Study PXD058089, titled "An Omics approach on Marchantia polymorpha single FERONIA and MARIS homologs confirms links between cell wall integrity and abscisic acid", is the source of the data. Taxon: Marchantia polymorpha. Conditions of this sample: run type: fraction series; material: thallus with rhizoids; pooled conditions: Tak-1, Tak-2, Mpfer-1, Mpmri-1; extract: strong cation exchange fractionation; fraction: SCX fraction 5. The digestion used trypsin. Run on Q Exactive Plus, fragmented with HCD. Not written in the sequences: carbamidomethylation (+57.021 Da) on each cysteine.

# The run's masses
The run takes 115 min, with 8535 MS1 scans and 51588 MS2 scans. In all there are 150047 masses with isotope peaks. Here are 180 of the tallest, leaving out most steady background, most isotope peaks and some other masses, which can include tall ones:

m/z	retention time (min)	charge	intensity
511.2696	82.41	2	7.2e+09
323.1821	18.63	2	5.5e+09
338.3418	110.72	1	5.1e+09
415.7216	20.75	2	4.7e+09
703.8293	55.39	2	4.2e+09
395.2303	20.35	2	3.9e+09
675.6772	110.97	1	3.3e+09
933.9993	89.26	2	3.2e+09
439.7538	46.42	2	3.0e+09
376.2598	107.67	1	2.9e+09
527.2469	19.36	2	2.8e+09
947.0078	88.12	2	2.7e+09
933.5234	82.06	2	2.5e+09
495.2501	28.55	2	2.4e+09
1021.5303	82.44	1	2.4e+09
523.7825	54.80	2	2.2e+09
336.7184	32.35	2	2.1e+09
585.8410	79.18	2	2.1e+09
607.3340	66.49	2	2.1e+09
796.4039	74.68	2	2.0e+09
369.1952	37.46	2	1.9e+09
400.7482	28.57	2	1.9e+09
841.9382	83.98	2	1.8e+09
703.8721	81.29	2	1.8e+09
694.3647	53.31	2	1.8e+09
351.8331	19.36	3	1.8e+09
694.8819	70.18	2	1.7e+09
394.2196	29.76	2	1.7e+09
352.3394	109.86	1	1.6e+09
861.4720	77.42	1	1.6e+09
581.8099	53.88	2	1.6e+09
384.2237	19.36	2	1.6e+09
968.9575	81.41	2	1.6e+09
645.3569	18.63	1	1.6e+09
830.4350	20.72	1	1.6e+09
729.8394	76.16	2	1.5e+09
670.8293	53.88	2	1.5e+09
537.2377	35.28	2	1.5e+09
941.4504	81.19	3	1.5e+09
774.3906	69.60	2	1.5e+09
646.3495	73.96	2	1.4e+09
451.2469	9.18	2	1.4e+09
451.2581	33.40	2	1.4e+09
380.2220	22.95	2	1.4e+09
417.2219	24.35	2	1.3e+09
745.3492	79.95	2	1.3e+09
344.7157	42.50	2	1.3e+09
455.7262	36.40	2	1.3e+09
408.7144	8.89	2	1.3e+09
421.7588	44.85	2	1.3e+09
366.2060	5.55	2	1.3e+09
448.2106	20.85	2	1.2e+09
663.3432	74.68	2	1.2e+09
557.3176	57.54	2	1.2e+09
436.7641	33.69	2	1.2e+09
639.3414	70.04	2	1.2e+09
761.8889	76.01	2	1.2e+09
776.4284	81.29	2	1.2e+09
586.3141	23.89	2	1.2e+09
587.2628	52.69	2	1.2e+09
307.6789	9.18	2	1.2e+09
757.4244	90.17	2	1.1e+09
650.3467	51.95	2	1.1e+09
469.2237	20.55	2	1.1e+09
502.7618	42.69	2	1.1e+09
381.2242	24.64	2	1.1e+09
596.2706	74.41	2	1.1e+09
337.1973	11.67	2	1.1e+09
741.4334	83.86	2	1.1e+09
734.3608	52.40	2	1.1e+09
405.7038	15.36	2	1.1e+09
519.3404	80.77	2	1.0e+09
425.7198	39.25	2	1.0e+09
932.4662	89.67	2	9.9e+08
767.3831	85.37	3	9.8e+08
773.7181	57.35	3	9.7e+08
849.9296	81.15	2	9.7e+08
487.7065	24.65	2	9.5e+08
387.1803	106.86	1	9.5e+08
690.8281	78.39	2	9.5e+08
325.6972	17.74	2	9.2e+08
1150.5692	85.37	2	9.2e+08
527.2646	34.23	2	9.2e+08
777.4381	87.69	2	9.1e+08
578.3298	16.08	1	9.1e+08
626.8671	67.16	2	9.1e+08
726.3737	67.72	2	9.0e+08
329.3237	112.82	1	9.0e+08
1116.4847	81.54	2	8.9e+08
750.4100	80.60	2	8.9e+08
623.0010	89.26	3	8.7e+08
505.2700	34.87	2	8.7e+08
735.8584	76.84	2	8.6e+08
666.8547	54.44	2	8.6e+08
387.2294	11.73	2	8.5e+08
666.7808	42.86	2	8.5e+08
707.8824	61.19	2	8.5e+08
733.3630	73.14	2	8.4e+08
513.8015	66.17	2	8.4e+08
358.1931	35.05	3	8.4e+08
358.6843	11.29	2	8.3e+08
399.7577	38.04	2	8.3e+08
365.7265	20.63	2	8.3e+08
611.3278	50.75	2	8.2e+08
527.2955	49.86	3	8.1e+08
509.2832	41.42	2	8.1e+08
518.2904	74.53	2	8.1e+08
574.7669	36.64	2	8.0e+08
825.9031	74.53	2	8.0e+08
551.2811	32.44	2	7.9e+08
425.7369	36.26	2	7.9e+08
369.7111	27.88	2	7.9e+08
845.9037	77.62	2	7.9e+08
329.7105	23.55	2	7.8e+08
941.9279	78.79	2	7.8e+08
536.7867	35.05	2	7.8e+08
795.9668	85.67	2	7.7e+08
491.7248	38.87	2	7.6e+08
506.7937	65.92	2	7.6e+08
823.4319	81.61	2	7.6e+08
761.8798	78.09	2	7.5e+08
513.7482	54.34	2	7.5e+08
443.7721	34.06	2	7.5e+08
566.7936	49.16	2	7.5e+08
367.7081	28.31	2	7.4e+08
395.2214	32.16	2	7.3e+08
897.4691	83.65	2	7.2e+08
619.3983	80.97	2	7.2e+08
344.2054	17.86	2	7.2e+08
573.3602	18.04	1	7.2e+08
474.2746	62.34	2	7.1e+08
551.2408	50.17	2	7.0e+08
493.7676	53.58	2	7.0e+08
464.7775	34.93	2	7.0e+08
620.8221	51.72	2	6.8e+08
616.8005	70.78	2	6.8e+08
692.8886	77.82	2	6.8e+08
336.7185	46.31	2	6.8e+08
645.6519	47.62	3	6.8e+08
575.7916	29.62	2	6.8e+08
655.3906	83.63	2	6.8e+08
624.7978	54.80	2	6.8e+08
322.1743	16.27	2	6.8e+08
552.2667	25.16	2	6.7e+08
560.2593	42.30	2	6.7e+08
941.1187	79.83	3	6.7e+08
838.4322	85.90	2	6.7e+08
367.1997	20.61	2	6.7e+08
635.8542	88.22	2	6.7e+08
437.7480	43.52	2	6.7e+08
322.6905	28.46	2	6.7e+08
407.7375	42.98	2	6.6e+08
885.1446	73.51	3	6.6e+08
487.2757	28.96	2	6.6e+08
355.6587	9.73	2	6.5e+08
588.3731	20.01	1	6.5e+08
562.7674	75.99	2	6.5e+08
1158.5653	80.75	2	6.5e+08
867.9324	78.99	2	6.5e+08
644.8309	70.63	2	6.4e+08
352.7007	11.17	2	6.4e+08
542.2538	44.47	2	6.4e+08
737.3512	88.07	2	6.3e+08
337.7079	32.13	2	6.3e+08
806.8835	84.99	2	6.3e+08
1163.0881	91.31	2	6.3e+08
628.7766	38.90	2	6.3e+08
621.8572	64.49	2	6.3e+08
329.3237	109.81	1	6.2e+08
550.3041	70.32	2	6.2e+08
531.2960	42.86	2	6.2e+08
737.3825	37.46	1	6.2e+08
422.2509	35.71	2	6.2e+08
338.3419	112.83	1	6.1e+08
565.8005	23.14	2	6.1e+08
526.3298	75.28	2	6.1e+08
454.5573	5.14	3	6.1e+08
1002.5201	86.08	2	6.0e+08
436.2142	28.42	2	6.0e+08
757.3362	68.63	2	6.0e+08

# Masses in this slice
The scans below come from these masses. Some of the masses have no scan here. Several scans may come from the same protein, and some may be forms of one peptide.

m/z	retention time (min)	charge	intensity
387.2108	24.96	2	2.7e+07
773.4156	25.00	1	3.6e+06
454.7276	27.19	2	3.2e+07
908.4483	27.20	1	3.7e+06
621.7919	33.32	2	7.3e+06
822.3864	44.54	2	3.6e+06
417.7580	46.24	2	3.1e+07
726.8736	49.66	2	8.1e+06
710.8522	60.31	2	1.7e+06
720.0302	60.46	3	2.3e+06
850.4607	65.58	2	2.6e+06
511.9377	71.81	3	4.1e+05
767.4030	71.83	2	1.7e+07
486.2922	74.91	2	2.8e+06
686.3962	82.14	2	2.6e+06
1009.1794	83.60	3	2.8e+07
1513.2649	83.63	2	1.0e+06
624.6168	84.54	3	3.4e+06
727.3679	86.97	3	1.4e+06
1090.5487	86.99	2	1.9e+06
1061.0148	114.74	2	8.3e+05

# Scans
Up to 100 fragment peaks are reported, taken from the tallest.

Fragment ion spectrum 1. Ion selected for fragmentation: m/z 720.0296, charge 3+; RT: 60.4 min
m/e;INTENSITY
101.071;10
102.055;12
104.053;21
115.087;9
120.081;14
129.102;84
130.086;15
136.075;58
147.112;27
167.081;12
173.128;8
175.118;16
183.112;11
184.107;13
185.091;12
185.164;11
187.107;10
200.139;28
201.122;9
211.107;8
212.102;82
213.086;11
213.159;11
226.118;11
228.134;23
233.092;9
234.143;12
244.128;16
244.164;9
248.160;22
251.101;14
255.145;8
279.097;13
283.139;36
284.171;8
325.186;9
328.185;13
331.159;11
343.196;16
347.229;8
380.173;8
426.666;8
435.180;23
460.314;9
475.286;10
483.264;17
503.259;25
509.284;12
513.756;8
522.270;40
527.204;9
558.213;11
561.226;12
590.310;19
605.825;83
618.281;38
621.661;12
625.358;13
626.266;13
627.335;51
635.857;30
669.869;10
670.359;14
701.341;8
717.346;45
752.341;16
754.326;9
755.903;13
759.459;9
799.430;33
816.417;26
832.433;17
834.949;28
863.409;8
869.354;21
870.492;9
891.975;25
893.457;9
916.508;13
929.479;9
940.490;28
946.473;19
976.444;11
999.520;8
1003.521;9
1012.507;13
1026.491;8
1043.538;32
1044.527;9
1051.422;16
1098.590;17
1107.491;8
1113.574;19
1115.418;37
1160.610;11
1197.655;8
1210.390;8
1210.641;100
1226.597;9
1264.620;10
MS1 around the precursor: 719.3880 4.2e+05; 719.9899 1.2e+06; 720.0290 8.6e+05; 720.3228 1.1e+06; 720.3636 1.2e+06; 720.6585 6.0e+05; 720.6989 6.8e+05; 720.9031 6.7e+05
Call: YDPNASTAKPPSLVVDEQAR
ID confidence: very high
Fragment assignments: y1 = 175.118, y4 = 503.259, y5 = 618.281, y6 = 717.346, y7 = 816.417, y10 = 1113.574, y11 = 1210.641, y11(2+) = 605.825, y12(2+) = 669.869, y14(2+) = 755.903, y15(2+) = 799.430, y16(2+) = 834.949, y17(2+) = 891.975, y18(2+) = 940.490, y18(3+) = 627.335, b2 = 279.097, b5 = 561.226, y9-NH3 = 999.520, a2 = 251.101, internal PNA = 283.139, internal ASTA = 331.159, imm. Q = 101.071, imm. E = 102.055, imm. Y = 136.075

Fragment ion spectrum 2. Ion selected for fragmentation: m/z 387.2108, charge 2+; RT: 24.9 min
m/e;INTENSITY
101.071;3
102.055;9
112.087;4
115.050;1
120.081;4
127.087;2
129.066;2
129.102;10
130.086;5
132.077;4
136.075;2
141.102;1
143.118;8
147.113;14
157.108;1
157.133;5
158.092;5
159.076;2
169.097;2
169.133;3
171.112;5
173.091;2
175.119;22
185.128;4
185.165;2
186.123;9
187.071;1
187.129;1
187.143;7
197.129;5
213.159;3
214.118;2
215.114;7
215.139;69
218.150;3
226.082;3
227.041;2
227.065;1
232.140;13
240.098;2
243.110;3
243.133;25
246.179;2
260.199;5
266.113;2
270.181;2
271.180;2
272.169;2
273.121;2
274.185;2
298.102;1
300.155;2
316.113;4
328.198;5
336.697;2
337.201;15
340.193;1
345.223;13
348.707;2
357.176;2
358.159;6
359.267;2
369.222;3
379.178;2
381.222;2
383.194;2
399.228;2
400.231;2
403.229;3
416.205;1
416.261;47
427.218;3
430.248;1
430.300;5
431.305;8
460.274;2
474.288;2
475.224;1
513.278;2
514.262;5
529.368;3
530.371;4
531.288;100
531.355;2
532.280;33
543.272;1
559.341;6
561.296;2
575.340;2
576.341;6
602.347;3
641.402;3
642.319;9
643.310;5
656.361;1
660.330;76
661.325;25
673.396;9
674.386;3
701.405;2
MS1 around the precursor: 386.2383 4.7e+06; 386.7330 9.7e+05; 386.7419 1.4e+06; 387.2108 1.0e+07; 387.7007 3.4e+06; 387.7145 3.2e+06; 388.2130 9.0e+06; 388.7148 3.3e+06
Call: IEDAIGR
ID confidence: very high
Fragment assignments: y1 = 175.119, y2 = 232.140, y3 = 345.223, y4 = 416.261, y5 = 531.288, y6 = 660.330, b2 = 243.133, b3 = 358.159, y1-H2O = 157.108, y1-NH3 = 158.092, y2-NH3 = 215.114, y3-NH3 = 328.198, y5-H2O = 513.278, y5-NH3 = 514.262, y6-H2O = 642.319, y6-NH3 = 643.310, a2 = 215.139, internal IG-CO = 143.118, internal AI-CO = 157.133, internal DA-CO = 159.076, internal IG = 171.112, internal AI = 185.128, internal DA = 187.071, internal EDA-H2O = 298.102, internal DAI = 300.155, internal EDA = 316.113, internal DAIG = 357.176, imm. E = 102.055, imm. R-NH3 = 112.087

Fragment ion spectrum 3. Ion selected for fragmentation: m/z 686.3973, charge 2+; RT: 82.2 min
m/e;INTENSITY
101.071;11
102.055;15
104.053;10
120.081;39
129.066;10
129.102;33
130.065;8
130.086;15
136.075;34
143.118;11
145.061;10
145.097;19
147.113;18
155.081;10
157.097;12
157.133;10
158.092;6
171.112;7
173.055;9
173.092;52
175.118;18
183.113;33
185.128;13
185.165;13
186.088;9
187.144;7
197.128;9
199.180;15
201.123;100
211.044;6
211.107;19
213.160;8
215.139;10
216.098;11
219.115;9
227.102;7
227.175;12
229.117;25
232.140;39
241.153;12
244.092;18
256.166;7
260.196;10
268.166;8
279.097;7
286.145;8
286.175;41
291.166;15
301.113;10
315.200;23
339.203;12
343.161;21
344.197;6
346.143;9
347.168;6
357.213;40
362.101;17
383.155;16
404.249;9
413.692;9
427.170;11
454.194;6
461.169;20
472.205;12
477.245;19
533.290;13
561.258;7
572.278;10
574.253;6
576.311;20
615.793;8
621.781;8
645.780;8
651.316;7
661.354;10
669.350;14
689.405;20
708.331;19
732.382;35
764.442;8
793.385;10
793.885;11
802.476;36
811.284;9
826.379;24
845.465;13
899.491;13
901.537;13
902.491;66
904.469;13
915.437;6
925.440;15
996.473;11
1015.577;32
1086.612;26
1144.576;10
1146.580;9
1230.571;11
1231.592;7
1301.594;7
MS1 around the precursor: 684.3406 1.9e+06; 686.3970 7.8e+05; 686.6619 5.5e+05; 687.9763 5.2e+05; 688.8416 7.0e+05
Call: TALALGIAQELGSK
ID confidence: very high
Fragment assignments: y1 = 147.113, y3 = 291.166, y4 = 404.249, y5 = 533.290, y6 = 661.354, y7 = 732.382, y8 = 845.465, y9 = 902.491, y10 = 1015.577, y11 = 1086.612, b2 = 173.092, b3 = 286.175, b4 = 357.213, y1-H2O = 129.102, y1-NH3 = 130.086, b2-H2O = 155.081, b3-H2O = 268.166, b4-H2O = 339.203, a2 = 145.097, internal ALA = 256.166, imm. Q = 101.071, imm. E = 102.055

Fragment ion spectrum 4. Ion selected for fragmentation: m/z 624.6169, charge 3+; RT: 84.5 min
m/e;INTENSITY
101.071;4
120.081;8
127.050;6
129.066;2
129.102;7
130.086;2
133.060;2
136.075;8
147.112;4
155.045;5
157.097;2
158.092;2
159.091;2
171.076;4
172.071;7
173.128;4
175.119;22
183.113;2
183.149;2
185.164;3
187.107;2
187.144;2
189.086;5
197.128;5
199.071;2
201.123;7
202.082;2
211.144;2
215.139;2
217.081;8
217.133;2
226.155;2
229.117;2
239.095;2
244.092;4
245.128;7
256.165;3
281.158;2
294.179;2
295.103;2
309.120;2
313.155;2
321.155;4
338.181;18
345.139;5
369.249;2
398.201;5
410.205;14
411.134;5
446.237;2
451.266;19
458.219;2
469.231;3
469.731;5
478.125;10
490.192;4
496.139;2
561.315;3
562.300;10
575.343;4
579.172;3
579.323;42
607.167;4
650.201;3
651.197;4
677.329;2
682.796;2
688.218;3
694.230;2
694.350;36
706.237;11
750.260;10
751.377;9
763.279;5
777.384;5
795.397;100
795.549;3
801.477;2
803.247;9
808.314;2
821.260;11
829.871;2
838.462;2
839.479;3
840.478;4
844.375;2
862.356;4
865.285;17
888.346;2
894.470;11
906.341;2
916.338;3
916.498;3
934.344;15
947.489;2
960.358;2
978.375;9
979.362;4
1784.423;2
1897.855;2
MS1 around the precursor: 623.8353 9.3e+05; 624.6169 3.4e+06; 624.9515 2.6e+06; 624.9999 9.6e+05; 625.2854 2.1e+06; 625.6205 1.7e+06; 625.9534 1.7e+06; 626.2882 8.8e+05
Call: not identified

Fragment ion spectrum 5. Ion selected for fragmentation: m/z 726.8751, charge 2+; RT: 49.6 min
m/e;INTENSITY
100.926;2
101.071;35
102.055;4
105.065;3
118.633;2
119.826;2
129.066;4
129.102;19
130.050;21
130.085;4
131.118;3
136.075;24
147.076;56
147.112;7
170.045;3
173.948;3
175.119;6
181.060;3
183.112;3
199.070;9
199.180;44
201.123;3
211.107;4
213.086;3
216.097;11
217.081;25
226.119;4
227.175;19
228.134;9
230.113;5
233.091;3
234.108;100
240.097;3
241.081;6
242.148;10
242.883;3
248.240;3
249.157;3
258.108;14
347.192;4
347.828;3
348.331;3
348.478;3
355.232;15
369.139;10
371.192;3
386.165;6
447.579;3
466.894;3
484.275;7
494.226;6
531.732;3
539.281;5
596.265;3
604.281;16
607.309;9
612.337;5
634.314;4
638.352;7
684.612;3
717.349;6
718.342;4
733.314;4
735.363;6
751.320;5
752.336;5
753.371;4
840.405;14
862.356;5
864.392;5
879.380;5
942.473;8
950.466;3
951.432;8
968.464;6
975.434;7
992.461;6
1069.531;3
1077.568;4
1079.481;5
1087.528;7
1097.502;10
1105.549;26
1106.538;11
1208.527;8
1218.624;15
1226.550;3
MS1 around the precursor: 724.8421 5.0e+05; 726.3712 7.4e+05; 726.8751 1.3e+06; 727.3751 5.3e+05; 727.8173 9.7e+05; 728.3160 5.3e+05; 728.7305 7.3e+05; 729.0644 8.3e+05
Call: LLQEQSDKYISQ with an M+1 precursor
ID confidence: very high
Fragment assignments: y1 = 147.076, y2 = 234.108, y3 = 347.192, y5 = 638.352, y6 = 753.371, y7 = 840.405, y8 = 968.464, y9 = 1097.502, b2 = 227.175, b3 = 355.232, b4 = 484.275, b5 = 612.337, b9 = 1105.549, b10 = 1218.624, y1-H2O = 129.066, y1-NH3 = 130.050, y2-H2O = 216.097, y2-NH3 = 217.081, y6-H2O = 735.363, y8-H2O = 950.466, y8-NH3 = 951.432, y10-NH3 = 1208.527, y10-H2O(2+) = 604.281, b9-H2O = 1087.528, a2 = 199.180, internal IS-H2O = 183.112, internal IS = 201.123, internal QE-CO = 230.113, internal QE-H2O = 240.097, internal LQ = 242.148, internal QE = 258.108, internal LQE = 371.192, internal QEQ = 386.165, internal SDKY = 494.226, imm. Q = 101.071, imm. E = 102.055, imm. Y = 136.075

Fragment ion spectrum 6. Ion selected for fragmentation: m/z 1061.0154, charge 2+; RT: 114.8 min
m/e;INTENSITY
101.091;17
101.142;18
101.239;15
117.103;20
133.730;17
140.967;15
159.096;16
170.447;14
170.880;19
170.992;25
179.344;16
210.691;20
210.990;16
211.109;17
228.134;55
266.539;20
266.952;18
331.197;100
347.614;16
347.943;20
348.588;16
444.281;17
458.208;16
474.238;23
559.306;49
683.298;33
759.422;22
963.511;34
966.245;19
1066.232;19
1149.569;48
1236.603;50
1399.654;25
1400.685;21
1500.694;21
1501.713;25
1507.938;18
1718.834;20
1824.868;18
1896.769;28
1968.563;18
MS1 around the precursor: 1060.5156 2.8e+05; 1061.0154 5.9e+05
Call: unknown
Seems to contain ions of: VQSGFTTYSGEGFTVDLPSK (2+), giving b2 = 228.134, y3 = 331.197, y4 = 444.281, y5 = 559.306, y7 = 759.422, y9 = 963.511, y12 = 1236.603

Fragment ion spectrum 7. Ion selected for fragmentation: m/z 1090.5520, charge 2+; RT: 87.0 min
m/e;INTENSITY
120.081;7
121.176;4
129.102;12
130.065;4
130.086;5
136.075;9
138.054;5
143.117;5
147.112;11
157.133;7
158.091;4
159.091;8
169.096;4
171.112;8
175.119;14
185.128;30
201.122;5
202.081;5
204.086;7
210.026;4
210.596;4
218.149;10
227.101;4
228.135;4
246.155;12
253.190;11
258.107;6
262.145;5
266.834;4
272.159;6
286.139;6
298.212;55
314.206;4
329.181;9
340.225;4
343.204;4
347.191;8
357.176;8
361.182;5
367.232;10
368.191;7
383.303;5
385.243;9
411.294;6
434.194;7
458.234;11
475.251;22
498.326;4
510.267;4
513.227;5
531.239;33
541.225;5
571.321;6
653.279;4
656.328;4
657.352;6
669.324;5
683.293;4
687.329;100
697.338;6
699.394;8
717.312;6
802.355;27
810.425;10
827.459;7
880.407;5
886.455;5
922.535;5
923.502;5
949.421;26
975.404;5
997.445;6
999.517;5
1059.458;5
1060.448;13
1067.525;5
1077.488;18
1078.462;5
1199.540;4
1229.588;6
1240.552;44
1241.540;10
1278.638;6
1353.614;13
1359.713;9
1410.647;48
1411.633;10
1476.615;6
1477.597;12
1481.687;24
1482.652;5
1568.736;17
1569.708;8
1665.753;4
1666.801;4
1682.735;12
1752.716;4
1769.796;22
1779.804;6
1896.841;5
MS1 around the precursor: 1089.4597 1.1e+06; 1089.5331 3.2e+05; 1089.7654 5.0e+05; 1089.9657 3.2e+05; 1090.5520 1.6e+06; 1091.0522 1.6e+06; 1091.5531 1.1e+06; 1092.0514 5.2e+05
Call: LALLSNSAGLYQFDPDGAEAK
ID confidence: very high
Fragment assignments: y1 = 147.112, y2 = 218.149, y3 = 347.191, y5 = 475.251, y7 = 687.329, y8 = 802.355, y9 = 949.421, y10 = 1077.488, y11 = 1240.552, y12 = 1353.614, y13 = 1410.647, y14 = 1481.687, y15 = 1568.736, y17 = 1769.796, b2 = 185.128, b3 = 298.212, b4 = 411.294, b5 = 498.326, b7 = 699.394, b9 = 827.459, y1-H2O = 129.102, y1-NH3 = 130.086, y2-NH3 = 201.122, y3-H2O = 329.181, y7-H2O = 669.324, y10-H2O = 1059.458, y10-NH3 = 1060.448, y16-NH3 = 1665.753, b9-NH3 = 810.425, b10-H2O = 922.535, a2 = 157.133, a4 = 383.303, internal GL-CO = 143.117, internal GL = 171.112, internal SN = 202.081, internal GAE = 258.107, internal LLS = 314.206, internal ALLS = 385.243, internal PDGAEA = 541.225, imm. F = 120.081, imm. Y = 136.075

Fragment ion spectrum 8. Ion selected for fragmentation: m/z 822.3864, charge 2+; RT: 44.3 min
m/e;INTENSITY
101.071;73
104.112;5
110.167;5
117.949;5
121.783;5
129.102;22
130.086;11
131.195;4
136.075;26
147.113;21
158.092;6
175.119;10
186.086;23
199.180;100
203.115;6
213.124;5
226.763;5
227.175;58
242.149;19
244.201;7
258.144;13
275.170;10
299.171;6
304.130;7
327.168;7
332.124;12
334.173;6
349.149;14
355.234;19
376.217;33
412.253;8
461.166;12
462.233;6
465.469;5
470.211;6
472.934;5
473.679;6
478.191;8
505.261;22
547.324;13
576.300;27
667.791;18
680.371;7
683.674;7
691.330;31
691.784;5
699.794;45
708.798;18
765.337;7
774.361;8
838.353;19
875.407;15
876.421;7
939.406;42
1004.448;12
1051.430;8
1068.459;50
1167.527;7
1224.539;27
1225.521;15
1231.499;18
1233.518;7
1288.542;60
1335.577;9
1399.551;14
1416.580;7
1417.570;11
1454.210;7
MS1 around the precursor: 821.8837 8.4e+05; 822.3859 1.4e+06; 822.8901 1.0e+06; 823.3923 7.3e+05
Call: unknown

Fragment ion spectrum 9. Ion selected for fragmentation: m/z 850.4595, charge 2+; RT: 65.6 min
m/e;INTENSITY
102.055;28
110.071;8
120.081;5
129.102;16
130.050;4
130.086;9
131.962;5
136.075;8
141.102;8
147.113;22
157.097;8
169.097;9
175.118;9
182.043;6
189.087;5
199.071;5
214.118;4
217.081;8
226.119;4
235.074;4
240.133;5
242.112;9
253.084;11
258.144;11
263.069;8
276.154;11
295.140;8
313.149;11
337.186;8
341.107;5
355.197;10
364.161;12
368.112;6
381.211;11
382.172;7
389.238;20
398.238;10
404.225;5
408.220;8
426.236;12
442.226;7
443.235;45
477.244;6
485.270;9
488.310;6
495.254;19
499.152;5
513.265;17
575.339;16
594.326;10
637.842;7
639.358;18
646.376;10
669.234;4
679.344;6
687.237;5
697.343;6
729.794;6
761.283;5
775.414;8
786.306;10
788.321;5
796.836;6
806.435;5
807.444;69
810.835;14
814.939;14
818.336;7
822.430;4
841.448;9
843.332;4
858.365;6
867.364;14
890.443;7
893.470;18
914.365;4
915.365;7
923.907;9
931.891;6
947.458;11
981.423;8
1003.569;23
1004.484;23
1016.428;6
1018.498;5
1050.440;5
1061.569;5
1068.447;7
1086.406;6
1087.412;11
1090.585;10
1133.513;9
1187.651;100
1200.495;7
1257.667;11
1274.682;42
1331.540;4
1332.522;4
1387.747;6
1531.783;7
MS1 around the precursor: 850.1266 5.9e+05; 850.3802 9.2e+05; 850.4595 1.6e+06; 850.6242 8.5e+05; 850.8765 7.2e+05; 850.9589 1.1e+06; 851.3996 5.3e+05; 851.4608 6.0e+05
Call: APGSLSPSPVPAPVPGNR
ID confidence: very high
Fragment assignments: y1 = 175.118, y4 = 443.235, y6 = 639.358, y8 = 807.444, y10 = 1003.569, y11 = 1090.585, y12 = 1187.651, y12(2+) = 594.326, y13 = 1274.682, y13(2+) = 637.842, y14 = 1387.747, y17(2+) = 814.939, b2 = 169.097, b3 = 226.119, b4 = 313.149, b5 = 426.236, b6 = 513.265, b8 = 697.343, b10 = 893.470, b12 = 1061.569, b14 = 1257.667, y17-NH3(2+) = 806.435, b4-H2O = 295.140, b5-H2O = 408.220, b6-H2O = 495.254, b8-H2O = 679.344, a2 = 141.102, a5 = 398.238, a6 = 485.270, precursor-H2O(2+) = 841.448, internal GSL-H2O = 240.133, internal PGS = 242.112, internal GSL = 258.144, internal PGSL = 355.197, internal PSPV = 381.211, internal PGSLS = 442.226

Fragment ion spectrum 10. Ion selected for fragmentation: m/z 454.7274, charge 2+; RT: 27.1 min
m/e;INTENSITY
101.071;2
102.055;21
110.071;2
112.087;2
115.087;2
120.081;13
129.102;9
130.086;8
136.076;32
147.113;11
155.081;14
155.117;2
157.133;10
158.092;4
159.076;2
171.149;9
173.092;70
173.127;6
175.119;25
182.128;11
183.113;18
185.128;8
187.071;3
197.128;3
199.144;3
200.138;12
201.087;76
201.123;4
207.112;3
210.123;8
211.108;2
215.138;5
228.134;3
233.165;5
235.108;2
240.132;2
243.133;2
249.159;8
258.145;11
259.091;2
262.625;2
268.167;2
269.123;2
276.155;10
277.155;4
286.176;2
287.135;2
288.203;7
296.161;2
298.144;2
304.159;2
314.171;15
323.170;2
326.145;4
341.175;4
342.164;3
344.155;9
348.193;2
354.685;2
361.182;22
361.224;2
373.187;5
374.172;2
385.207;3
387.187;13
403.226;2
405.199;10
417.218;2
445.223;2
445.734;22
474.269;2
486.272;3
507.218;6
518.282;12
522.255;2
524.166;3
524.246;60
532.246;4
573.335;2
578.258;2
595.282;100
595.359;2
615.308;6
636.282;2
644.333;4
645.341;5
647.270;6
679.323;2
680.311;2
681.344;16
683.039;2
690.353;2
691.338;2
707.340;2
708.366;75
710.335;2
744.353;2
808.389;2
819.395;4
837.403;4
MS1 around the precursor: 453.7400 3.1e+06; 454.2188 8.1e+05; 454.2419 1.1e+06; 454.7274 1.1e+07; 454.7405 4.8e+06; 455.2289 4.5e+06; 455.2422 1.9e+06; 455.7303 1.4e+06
Call: AEIAYGER
ID confidence: very high
Fragment assignments: y1 = 175.119, y2 = 304.159, y3 = 361.182, y4 = 524.246, y4(2+) = 262.625, y5 = 595.282, y5(2+) = 298.144, y6 = 708.366, y6(2+) = 354.685, y7 = 837.403, b2 = 201.087, b3 = 314.171, b4 = 385.207, y1-NH3 = 158.092, y2-NH3 = 287.135, y3-NH3 = 344.155, y4-NH3 = 507.218, y5-NH3 = 578.258, y6-H2O = 690.353, y6-NH3 = 691.338, y7-H2O = 819.395, b3-H2O = 296.161, a2 = 173.092, a3 = 286.176, internal IA-CO = 157.133, internal GE-CO = 159.076, internal IA = 185.128, internal GE = 187.071, internal AY-CO = 207.112, internal EI-CO = 215.138, internal AY = 235.108, internal EI = 243.133, internal IAY = 348.193, imm. E = 102.055, imm. R-NH3 = 112.087, imm. Y = 136.076

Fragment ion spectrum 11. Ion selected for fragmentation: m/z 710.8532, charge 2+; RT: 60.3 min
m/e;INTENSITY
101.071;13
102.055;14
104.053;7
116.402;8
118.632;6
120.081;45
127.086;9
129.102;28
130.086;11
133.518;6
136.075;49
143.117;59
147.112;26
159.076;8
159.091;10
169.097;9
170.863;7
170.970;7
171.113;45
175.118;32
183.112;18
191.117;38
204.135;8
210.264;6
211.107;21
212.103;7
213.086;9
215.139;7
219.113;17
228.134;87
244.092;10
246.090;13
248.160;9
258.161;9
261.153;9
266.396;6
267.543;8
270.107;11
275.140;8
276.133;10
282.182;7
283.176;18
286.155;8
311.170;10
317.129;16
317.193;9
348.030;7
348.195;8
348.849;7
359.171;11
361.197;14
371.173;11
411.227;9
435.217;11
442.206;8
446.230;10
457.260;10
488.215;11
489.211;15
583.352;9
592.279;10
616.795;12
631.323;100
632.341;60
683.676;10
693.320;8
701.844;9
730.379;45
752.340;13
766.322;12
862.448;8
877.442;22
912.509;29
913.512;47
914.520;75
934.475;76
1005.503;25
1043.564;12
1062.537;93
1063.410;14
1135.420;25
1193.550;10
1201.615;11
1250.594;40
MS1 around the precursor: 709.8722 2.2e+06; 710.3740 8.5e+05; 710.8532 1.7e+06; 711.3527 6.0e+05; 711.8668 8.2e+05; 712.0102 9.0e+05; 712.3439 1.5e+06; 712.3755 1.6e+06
Call: AVGMGAGFVGQEAAR
ID confidence: very high
Fragment assignments: y1 = 175.118, y3 = 317.193, y4 = 446.230, y6 = 631.323, y7 = 730.379, y8 = 877.442, y9 = 934.475, y10 = 1005.503, y11 = 1062.537, y12 = 1193.550, y13 = 1250.594, b2 = 171.113, b3 = 228.134, b4 = 359.171, y13-H2O(2+) = 616.795, a2 = 143.117, precursor-H2O(2+) = 701.844, internal GMG = 246.090, internal AGF = 276.133, internal GMGA = 317.129, imm. Q = 101.071, imm. E = 102.055, imm. M = 104.053, imm. F = 120.081

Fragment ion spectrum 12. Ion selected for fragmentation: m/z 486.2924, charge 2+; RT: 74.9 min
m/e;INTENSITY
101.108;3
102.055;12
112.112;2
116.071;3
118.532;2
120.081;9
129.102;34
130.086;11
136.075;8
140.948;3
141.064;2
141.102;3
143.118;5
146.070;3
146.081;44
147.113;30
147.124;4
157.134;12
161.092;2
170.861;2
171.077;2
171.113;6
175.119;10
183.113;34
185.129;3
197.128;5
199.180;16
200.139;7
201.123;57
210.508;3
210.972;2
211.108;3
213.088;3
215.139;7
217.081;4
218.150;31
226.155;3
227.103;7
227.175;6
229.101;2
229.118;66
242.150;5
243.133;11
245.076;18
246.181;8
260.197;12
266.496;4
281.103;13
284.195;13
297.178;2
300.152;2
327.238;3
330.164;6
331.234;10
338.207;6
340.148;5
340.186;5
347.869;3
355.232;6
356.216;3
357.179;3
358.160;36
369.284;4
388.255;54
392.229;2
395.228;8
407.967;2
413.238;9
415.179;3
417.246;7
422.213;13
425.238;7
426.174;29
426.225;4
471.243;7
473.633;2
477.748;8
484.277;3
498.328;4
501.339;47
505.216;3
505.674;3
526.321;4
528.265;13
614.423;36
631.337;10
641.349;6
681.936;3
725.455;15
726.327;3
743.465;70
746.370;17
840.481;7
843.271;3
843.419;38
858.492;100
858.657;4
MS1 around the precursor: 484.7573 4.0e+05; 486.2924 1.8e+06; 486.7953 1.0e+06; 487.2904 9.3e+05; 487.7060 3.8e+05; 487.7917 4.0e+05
Call: LDELLGLAK
ID confidence: very high
Fragment assignments: y1 = 147.113, y2 = 218.150, y3 = 331.234, y4 = 388.255, y5 = 501.339, y6 = 614.423, y7 = 743.465, y8 = 858.492, b2 = 229.118, b3 = 358.160, b4 = 471.243, b6 = 641.349, y1-H2O = 129.102, y1-NH3 = 130.086, y2-H2O = 200.139, y7-H2O = 725.455, y8-H2O = 840.481, b2-H2O = 211.108, b3-H2O = 340.148, a2 = 201.123, a3 = 330.164, internal LG-CO = 143.118, internal LA-CO = 157.134, internal LG = 171.113, internal LA = 185.129, internal LL-CO = 199.180, internal EL-CO = 215.139, internal DE-CO = 217.081, internal LL = 227.175, internal GLA = 242.150, internal EL = 243.133, internal DE = 245.076, internal LLG = 284.195, internal ELL-H2O = 338.207, internal LGLA = 355.232, internal ELL = 356.216, internal ELLG = 413.238, imm. K = 101.108, imm. E = 102.055

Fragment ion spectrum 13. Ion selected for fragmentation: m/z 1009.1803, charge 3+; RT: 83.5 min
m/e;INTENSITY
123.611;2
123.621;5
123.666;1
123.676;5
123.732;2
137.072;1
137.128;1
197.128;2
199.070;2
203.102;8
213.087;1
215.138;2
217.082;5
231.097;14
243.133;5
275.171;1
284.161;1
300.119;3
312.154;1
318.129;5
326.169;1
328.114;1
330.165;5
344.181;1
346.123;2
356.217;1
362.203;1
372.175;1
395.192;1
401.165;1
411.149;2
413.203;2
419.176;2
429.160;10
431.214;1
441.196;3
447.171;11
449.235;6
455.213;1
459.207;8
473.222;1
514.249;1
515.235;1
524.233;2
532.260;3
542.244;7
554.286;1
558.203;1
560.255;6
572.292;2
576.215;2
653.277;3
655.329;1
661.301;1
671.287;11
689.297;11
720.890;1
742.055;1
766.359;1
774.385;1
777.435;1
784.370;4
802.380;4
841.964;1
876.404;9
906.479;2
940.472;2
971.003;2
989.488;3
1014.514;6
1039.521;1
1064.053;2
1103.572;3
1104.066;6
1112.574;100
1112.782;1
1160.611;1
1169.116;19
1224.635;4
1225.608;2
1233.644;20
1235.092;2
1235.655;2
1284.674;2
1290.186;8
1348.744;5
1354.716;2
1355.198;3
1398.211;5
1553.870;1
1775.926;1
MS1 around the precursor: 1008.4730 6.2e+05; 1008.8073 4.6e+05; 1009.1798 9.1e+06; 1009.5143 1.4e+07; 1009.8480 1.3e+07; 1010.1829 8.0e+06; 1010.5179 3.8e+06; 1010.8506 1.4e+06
Call: TESEIEIPVSEEEIRPVVLPTNDSSQK
ID confidence: very high
Fragment assignments: y2 = 275.171, y3 = 362.203, y4 = 449.235, y8 = 876.404, y9 = 989.488, y12 = 1284.674, y13(2+) = 720.890, y14 = 1553.870, y14(2+) = 777.435, y16(2+) = 906.479, y17(2+) = 971.003, y18(2+) = 1014.514, y19(2+) = 1064.053, y20(2+) = 1112.574, y21(2+) = 1169.116, y22(2+) = 1233.644, y23(2+) = 1290.186, y25(2+) = 1398.211, b2 = 231.097, b3 = 318.129, b4 = 447.171, b5 = 560.255, b6 = 689.297, b7 = 802.380, y20-H2O(2+) = 1103.572, y20-NH3(2+) = 1104.066, y21-NH3(2+) = 1160.611, y22-H2O(2+) = 1224.635, b2-H2O = 213.087, b3-H2O = 300.119, b4-H2O = 429.160, b5-H2O = 542.244, b6-H2O = 671.287, b7-H2O = 784.370, a2 = 203.102, a4 = 419.176, a5 = 532.260, a6 = 661.301, a7 = 774.385, internal PV = 197.128, internal ES-H2O = 199.070, internal EI-CO = 215.138, internal ES = 217.082, internal EI = 243.133, internal PVS = 284.161, internal SEI-H2O = 312.154, internal ESE-H2O = 328.114, internal SEI = 330.165, internal ESE = 346.123, internal IEI = 356.217, internal EIE = 372.175, internal PVSE = 413.203, internal ESEI = 459.207

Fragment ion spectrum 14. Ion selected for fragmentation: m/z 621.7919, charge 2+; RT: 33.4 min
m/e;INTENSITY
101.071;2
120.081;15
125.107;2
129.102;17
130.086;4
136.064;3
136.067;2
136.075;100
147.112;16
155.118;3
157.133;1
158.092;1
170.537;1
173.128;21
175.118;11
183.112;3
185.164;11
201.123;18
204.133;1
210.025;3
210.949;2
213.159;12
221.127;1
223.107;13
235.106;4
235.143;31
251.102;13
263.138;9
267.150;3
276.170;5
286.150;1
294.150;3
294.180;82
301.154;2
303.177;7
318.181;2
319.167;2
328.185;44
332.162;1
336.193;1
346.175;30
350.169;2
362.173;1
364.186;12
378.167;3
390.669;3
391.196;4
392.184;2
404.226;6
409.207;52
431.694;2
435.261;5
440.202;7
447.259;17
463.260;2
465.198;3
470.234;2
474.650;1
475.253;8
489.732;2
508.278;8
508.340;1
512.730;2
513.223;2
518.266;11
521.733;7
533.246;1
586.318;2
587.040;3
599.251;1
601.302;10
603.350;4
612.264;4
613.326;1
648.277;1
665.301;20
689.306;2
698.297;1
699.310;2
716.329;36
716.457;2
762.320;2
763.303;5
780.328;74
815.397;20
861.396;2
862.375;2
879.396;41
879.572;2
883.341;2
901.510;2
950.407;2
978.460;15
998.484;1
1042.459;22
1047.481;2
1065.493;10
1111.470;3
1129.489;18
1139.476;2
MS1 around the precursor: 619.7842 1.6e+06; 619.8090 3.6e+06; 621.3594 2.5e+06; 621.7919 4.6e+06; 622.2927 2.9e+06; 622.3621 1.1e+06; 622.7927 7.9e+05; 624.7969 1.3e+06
Call: LSYVDM[Oxidation]NTQR
ID confidence: very high
Fragment assignments: y1 = 175.118, y2 = 303.177, y3 = 404.226, y4 = 518.266, y5 = 665.301, y6 = 780.328, y6(2+) = 390.669, y7 = 879.396, y7(2+) = 440.202, y8 = 1042.459, y8(2+) = 521.733, y9 = 1129.489, b2 = 201.123, b3 = 364.186, y1-NH3 = 158.092, y2-NH3 = 286.150, y5-CH4SO = 601.302, y5-NH3 = 648.277, y6-CH4SO = 716.329, y6-H2O = 762.320, y6-NH3 = 763.303, y7-CH4SO = 815.397, y7-NH3 = 862.375, y8-CH4SO = 978.460, y8-CH4SO(2+) = 489.732, y8-H2O(2+) = 512.730, y8-NH3(2+) = 513.223, y9-CH4SO = 1065.493, y9-H2O = 1111.470, b2-H2O = 183.112, b3-H2O = 346.175, a2 = 173.128, a3 = 336.193, internal SY-CO = 223.107, internal YV-CO = 235.143, internal SY = 251.102, internal YV = 263.138, internal SYV-H2O = 332.162, internal SYV = 350.169, internal YVD = 378.167, internal SYVD = 465.198, imm. Q = 101.071, imm. Y = 136.075

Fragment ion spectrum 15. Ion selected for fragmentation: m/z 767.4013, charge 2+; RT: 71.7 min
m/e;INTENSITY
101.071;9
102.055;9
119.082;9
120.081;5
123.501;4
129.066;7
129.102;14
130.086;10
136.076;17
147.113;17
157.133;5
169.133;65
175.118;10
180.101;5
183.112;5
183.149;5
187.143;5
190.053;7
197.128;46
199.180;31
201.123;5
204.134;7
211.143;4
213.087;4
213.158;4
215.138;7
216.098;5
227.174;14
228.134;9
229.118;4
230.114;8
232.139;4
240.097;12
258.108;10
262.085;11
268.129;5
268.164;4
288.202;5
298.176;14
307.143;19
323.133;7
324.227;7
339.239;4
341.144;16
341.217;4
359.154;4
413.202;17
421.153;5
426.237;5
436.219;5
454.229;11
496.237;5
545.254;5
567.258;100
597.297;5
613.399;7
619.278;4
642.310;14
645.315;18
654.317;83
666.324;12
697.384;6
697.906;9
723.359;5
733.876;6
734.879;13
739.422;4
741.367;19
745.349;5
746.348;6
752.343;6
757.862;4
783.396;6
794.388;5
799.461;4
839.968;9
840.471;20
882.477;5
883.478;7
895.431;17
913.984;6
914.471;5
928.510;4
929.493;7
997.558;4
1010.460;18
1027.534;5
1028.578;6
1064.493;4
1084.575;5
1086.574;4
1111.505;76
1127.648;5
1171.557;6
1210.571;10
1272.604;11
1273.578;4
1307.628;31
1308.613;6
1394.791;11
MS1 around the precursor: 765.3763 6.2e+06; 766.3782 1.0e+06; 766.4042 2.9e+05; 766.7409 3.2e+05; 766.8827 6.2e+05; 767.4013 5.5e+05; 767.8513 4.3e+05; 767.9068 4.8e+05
Call: LLPVTDTQVPYCK
ID confidence: very high
Fragment assignments: y1 = 147.113, y2 = 307.143, y4 = 567.258, y5 = 666.324, y6 = 794.388, y7 = 895.431, y8 = 1010.460, y9 = 1111.505, y10 = 1210.571, y11 = 1307.628, y11(2+) = 654.317, b2 = 227.174, b3 = 324.227, y1-H2O = 129.102, y1-NH3 = 130.086, y11-H2O(2+) = 645.315, a2 = 199.180, internal PV-CO = 169.133, internal VT-H2O = 183.112, internal LP-CO = 183.149, internal PV = 197.128, internal VT = 201.123, internal LP = 211.143, internal QV = 228.134, internal TQ = 230.114, internal PVT = 298.176, internal PVTD = 413.202, internal PYC = 421.153, internal PVTDTQ = 642.310, imm. Q = 101.071, imm. Y = 136.076

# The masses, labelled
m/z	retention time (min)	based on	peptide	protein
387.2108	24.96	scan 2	IEDAIGR	threonine--tRNA ligase (A0A176VFV9)
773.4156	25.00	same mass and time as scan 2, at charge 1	IEDAIGR	threonine--tRNA ligase (A0A176VFV9)
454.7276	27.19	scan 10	AEIAYGER	threonine--tRNA ligase (A0A176VFV9)
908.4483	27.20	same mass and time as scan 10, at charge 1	AEIAYGER	threonine--tRNA ligase (A0A176VFV9)
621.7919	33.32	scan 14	LSYVDM[Oxidation]NTQR	threonine--tRNA ligase (A0A176VFV9)
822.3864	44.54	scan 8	not assigned	-
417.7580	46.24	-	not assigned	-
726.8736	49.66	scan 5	LLQEQSDKYISQ with an M+1 precursor	RuvB-like helicase (A0A176W4Q7)
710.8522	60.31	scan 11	AVGMGAGFVGQEAAR	RuvB-like helicase (A0A176W4Q7)
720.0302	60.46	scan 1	YDPNASTAKPPSLVVDEQAR	C2 domain-containing protein (A0A176VER7)
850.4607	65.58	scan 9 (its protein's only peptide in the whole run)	APGSLSPSPVPAPVPGNR	Uncharacterized protein (A0A176VGB3) (rests on one peptide)
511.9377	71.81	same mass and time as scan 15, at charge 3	LLPVTDTQVPYCK	threonine--tRNA ligase (A0A176VFV9)
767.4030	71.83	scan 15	LLPVTDTQVPYCK	threonine--tRNA ligase (A0A176VFV9)
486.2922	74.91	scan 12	LDELLGLAK	C2 domain-containing protein (A0A176VER7)
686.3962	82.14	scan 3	TALALGIAQELGSK	RuvB-like helicase (A0A176W4Q7)
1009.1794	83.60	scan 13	TESEIEIPVSEEEIRPVVLPTNDSSQK	threonine--tRNA ligase (A0A176VFV9)
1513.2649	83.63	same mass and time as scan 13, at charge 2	TESEIEIPVSEEEIRPVVLPTNDSSQK	threonine--tRNA ligase (A0A176VFV9)
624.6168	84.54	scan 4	not assigned	-
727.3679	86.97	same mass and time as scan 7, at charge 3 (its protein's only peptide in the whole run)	LALLSNSAGLYQFDPDGAEAK	Uncharacterized protein (A0A176WE33) (rests on one peptide)
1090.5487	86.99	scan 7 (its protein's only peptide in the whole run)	LALLSNSAGLYQFDPDGAEAK	Uncharacterized protein (A0A176WE33) (rests on one peptide)
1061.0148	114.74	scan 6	not assigned	-

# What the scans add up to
- Scans 1 and 12: 2 peptides of C2 domain-containing protein (AXG93_1860s1400, A0A176VER7). These scans cover residues 86-94 and 153-172 of its 683 residues.
- Scans 2, 10, 13, 14 and 15: 5 peptides of threonine--tRNA ligase (AXG93_313s1010, A0A176VFV9). These scans cover residues 139-165, 595-601, 620-629, 669-681 and 694-701 of its 762 residues.
- Scans 3, 5 and 11: 3 peptides of RuvB-like helicase (AXG93_2646s1170, A0A176W4Q7). These scans cover residues 32-46, 77-90 and 445-456 of its 456 residues.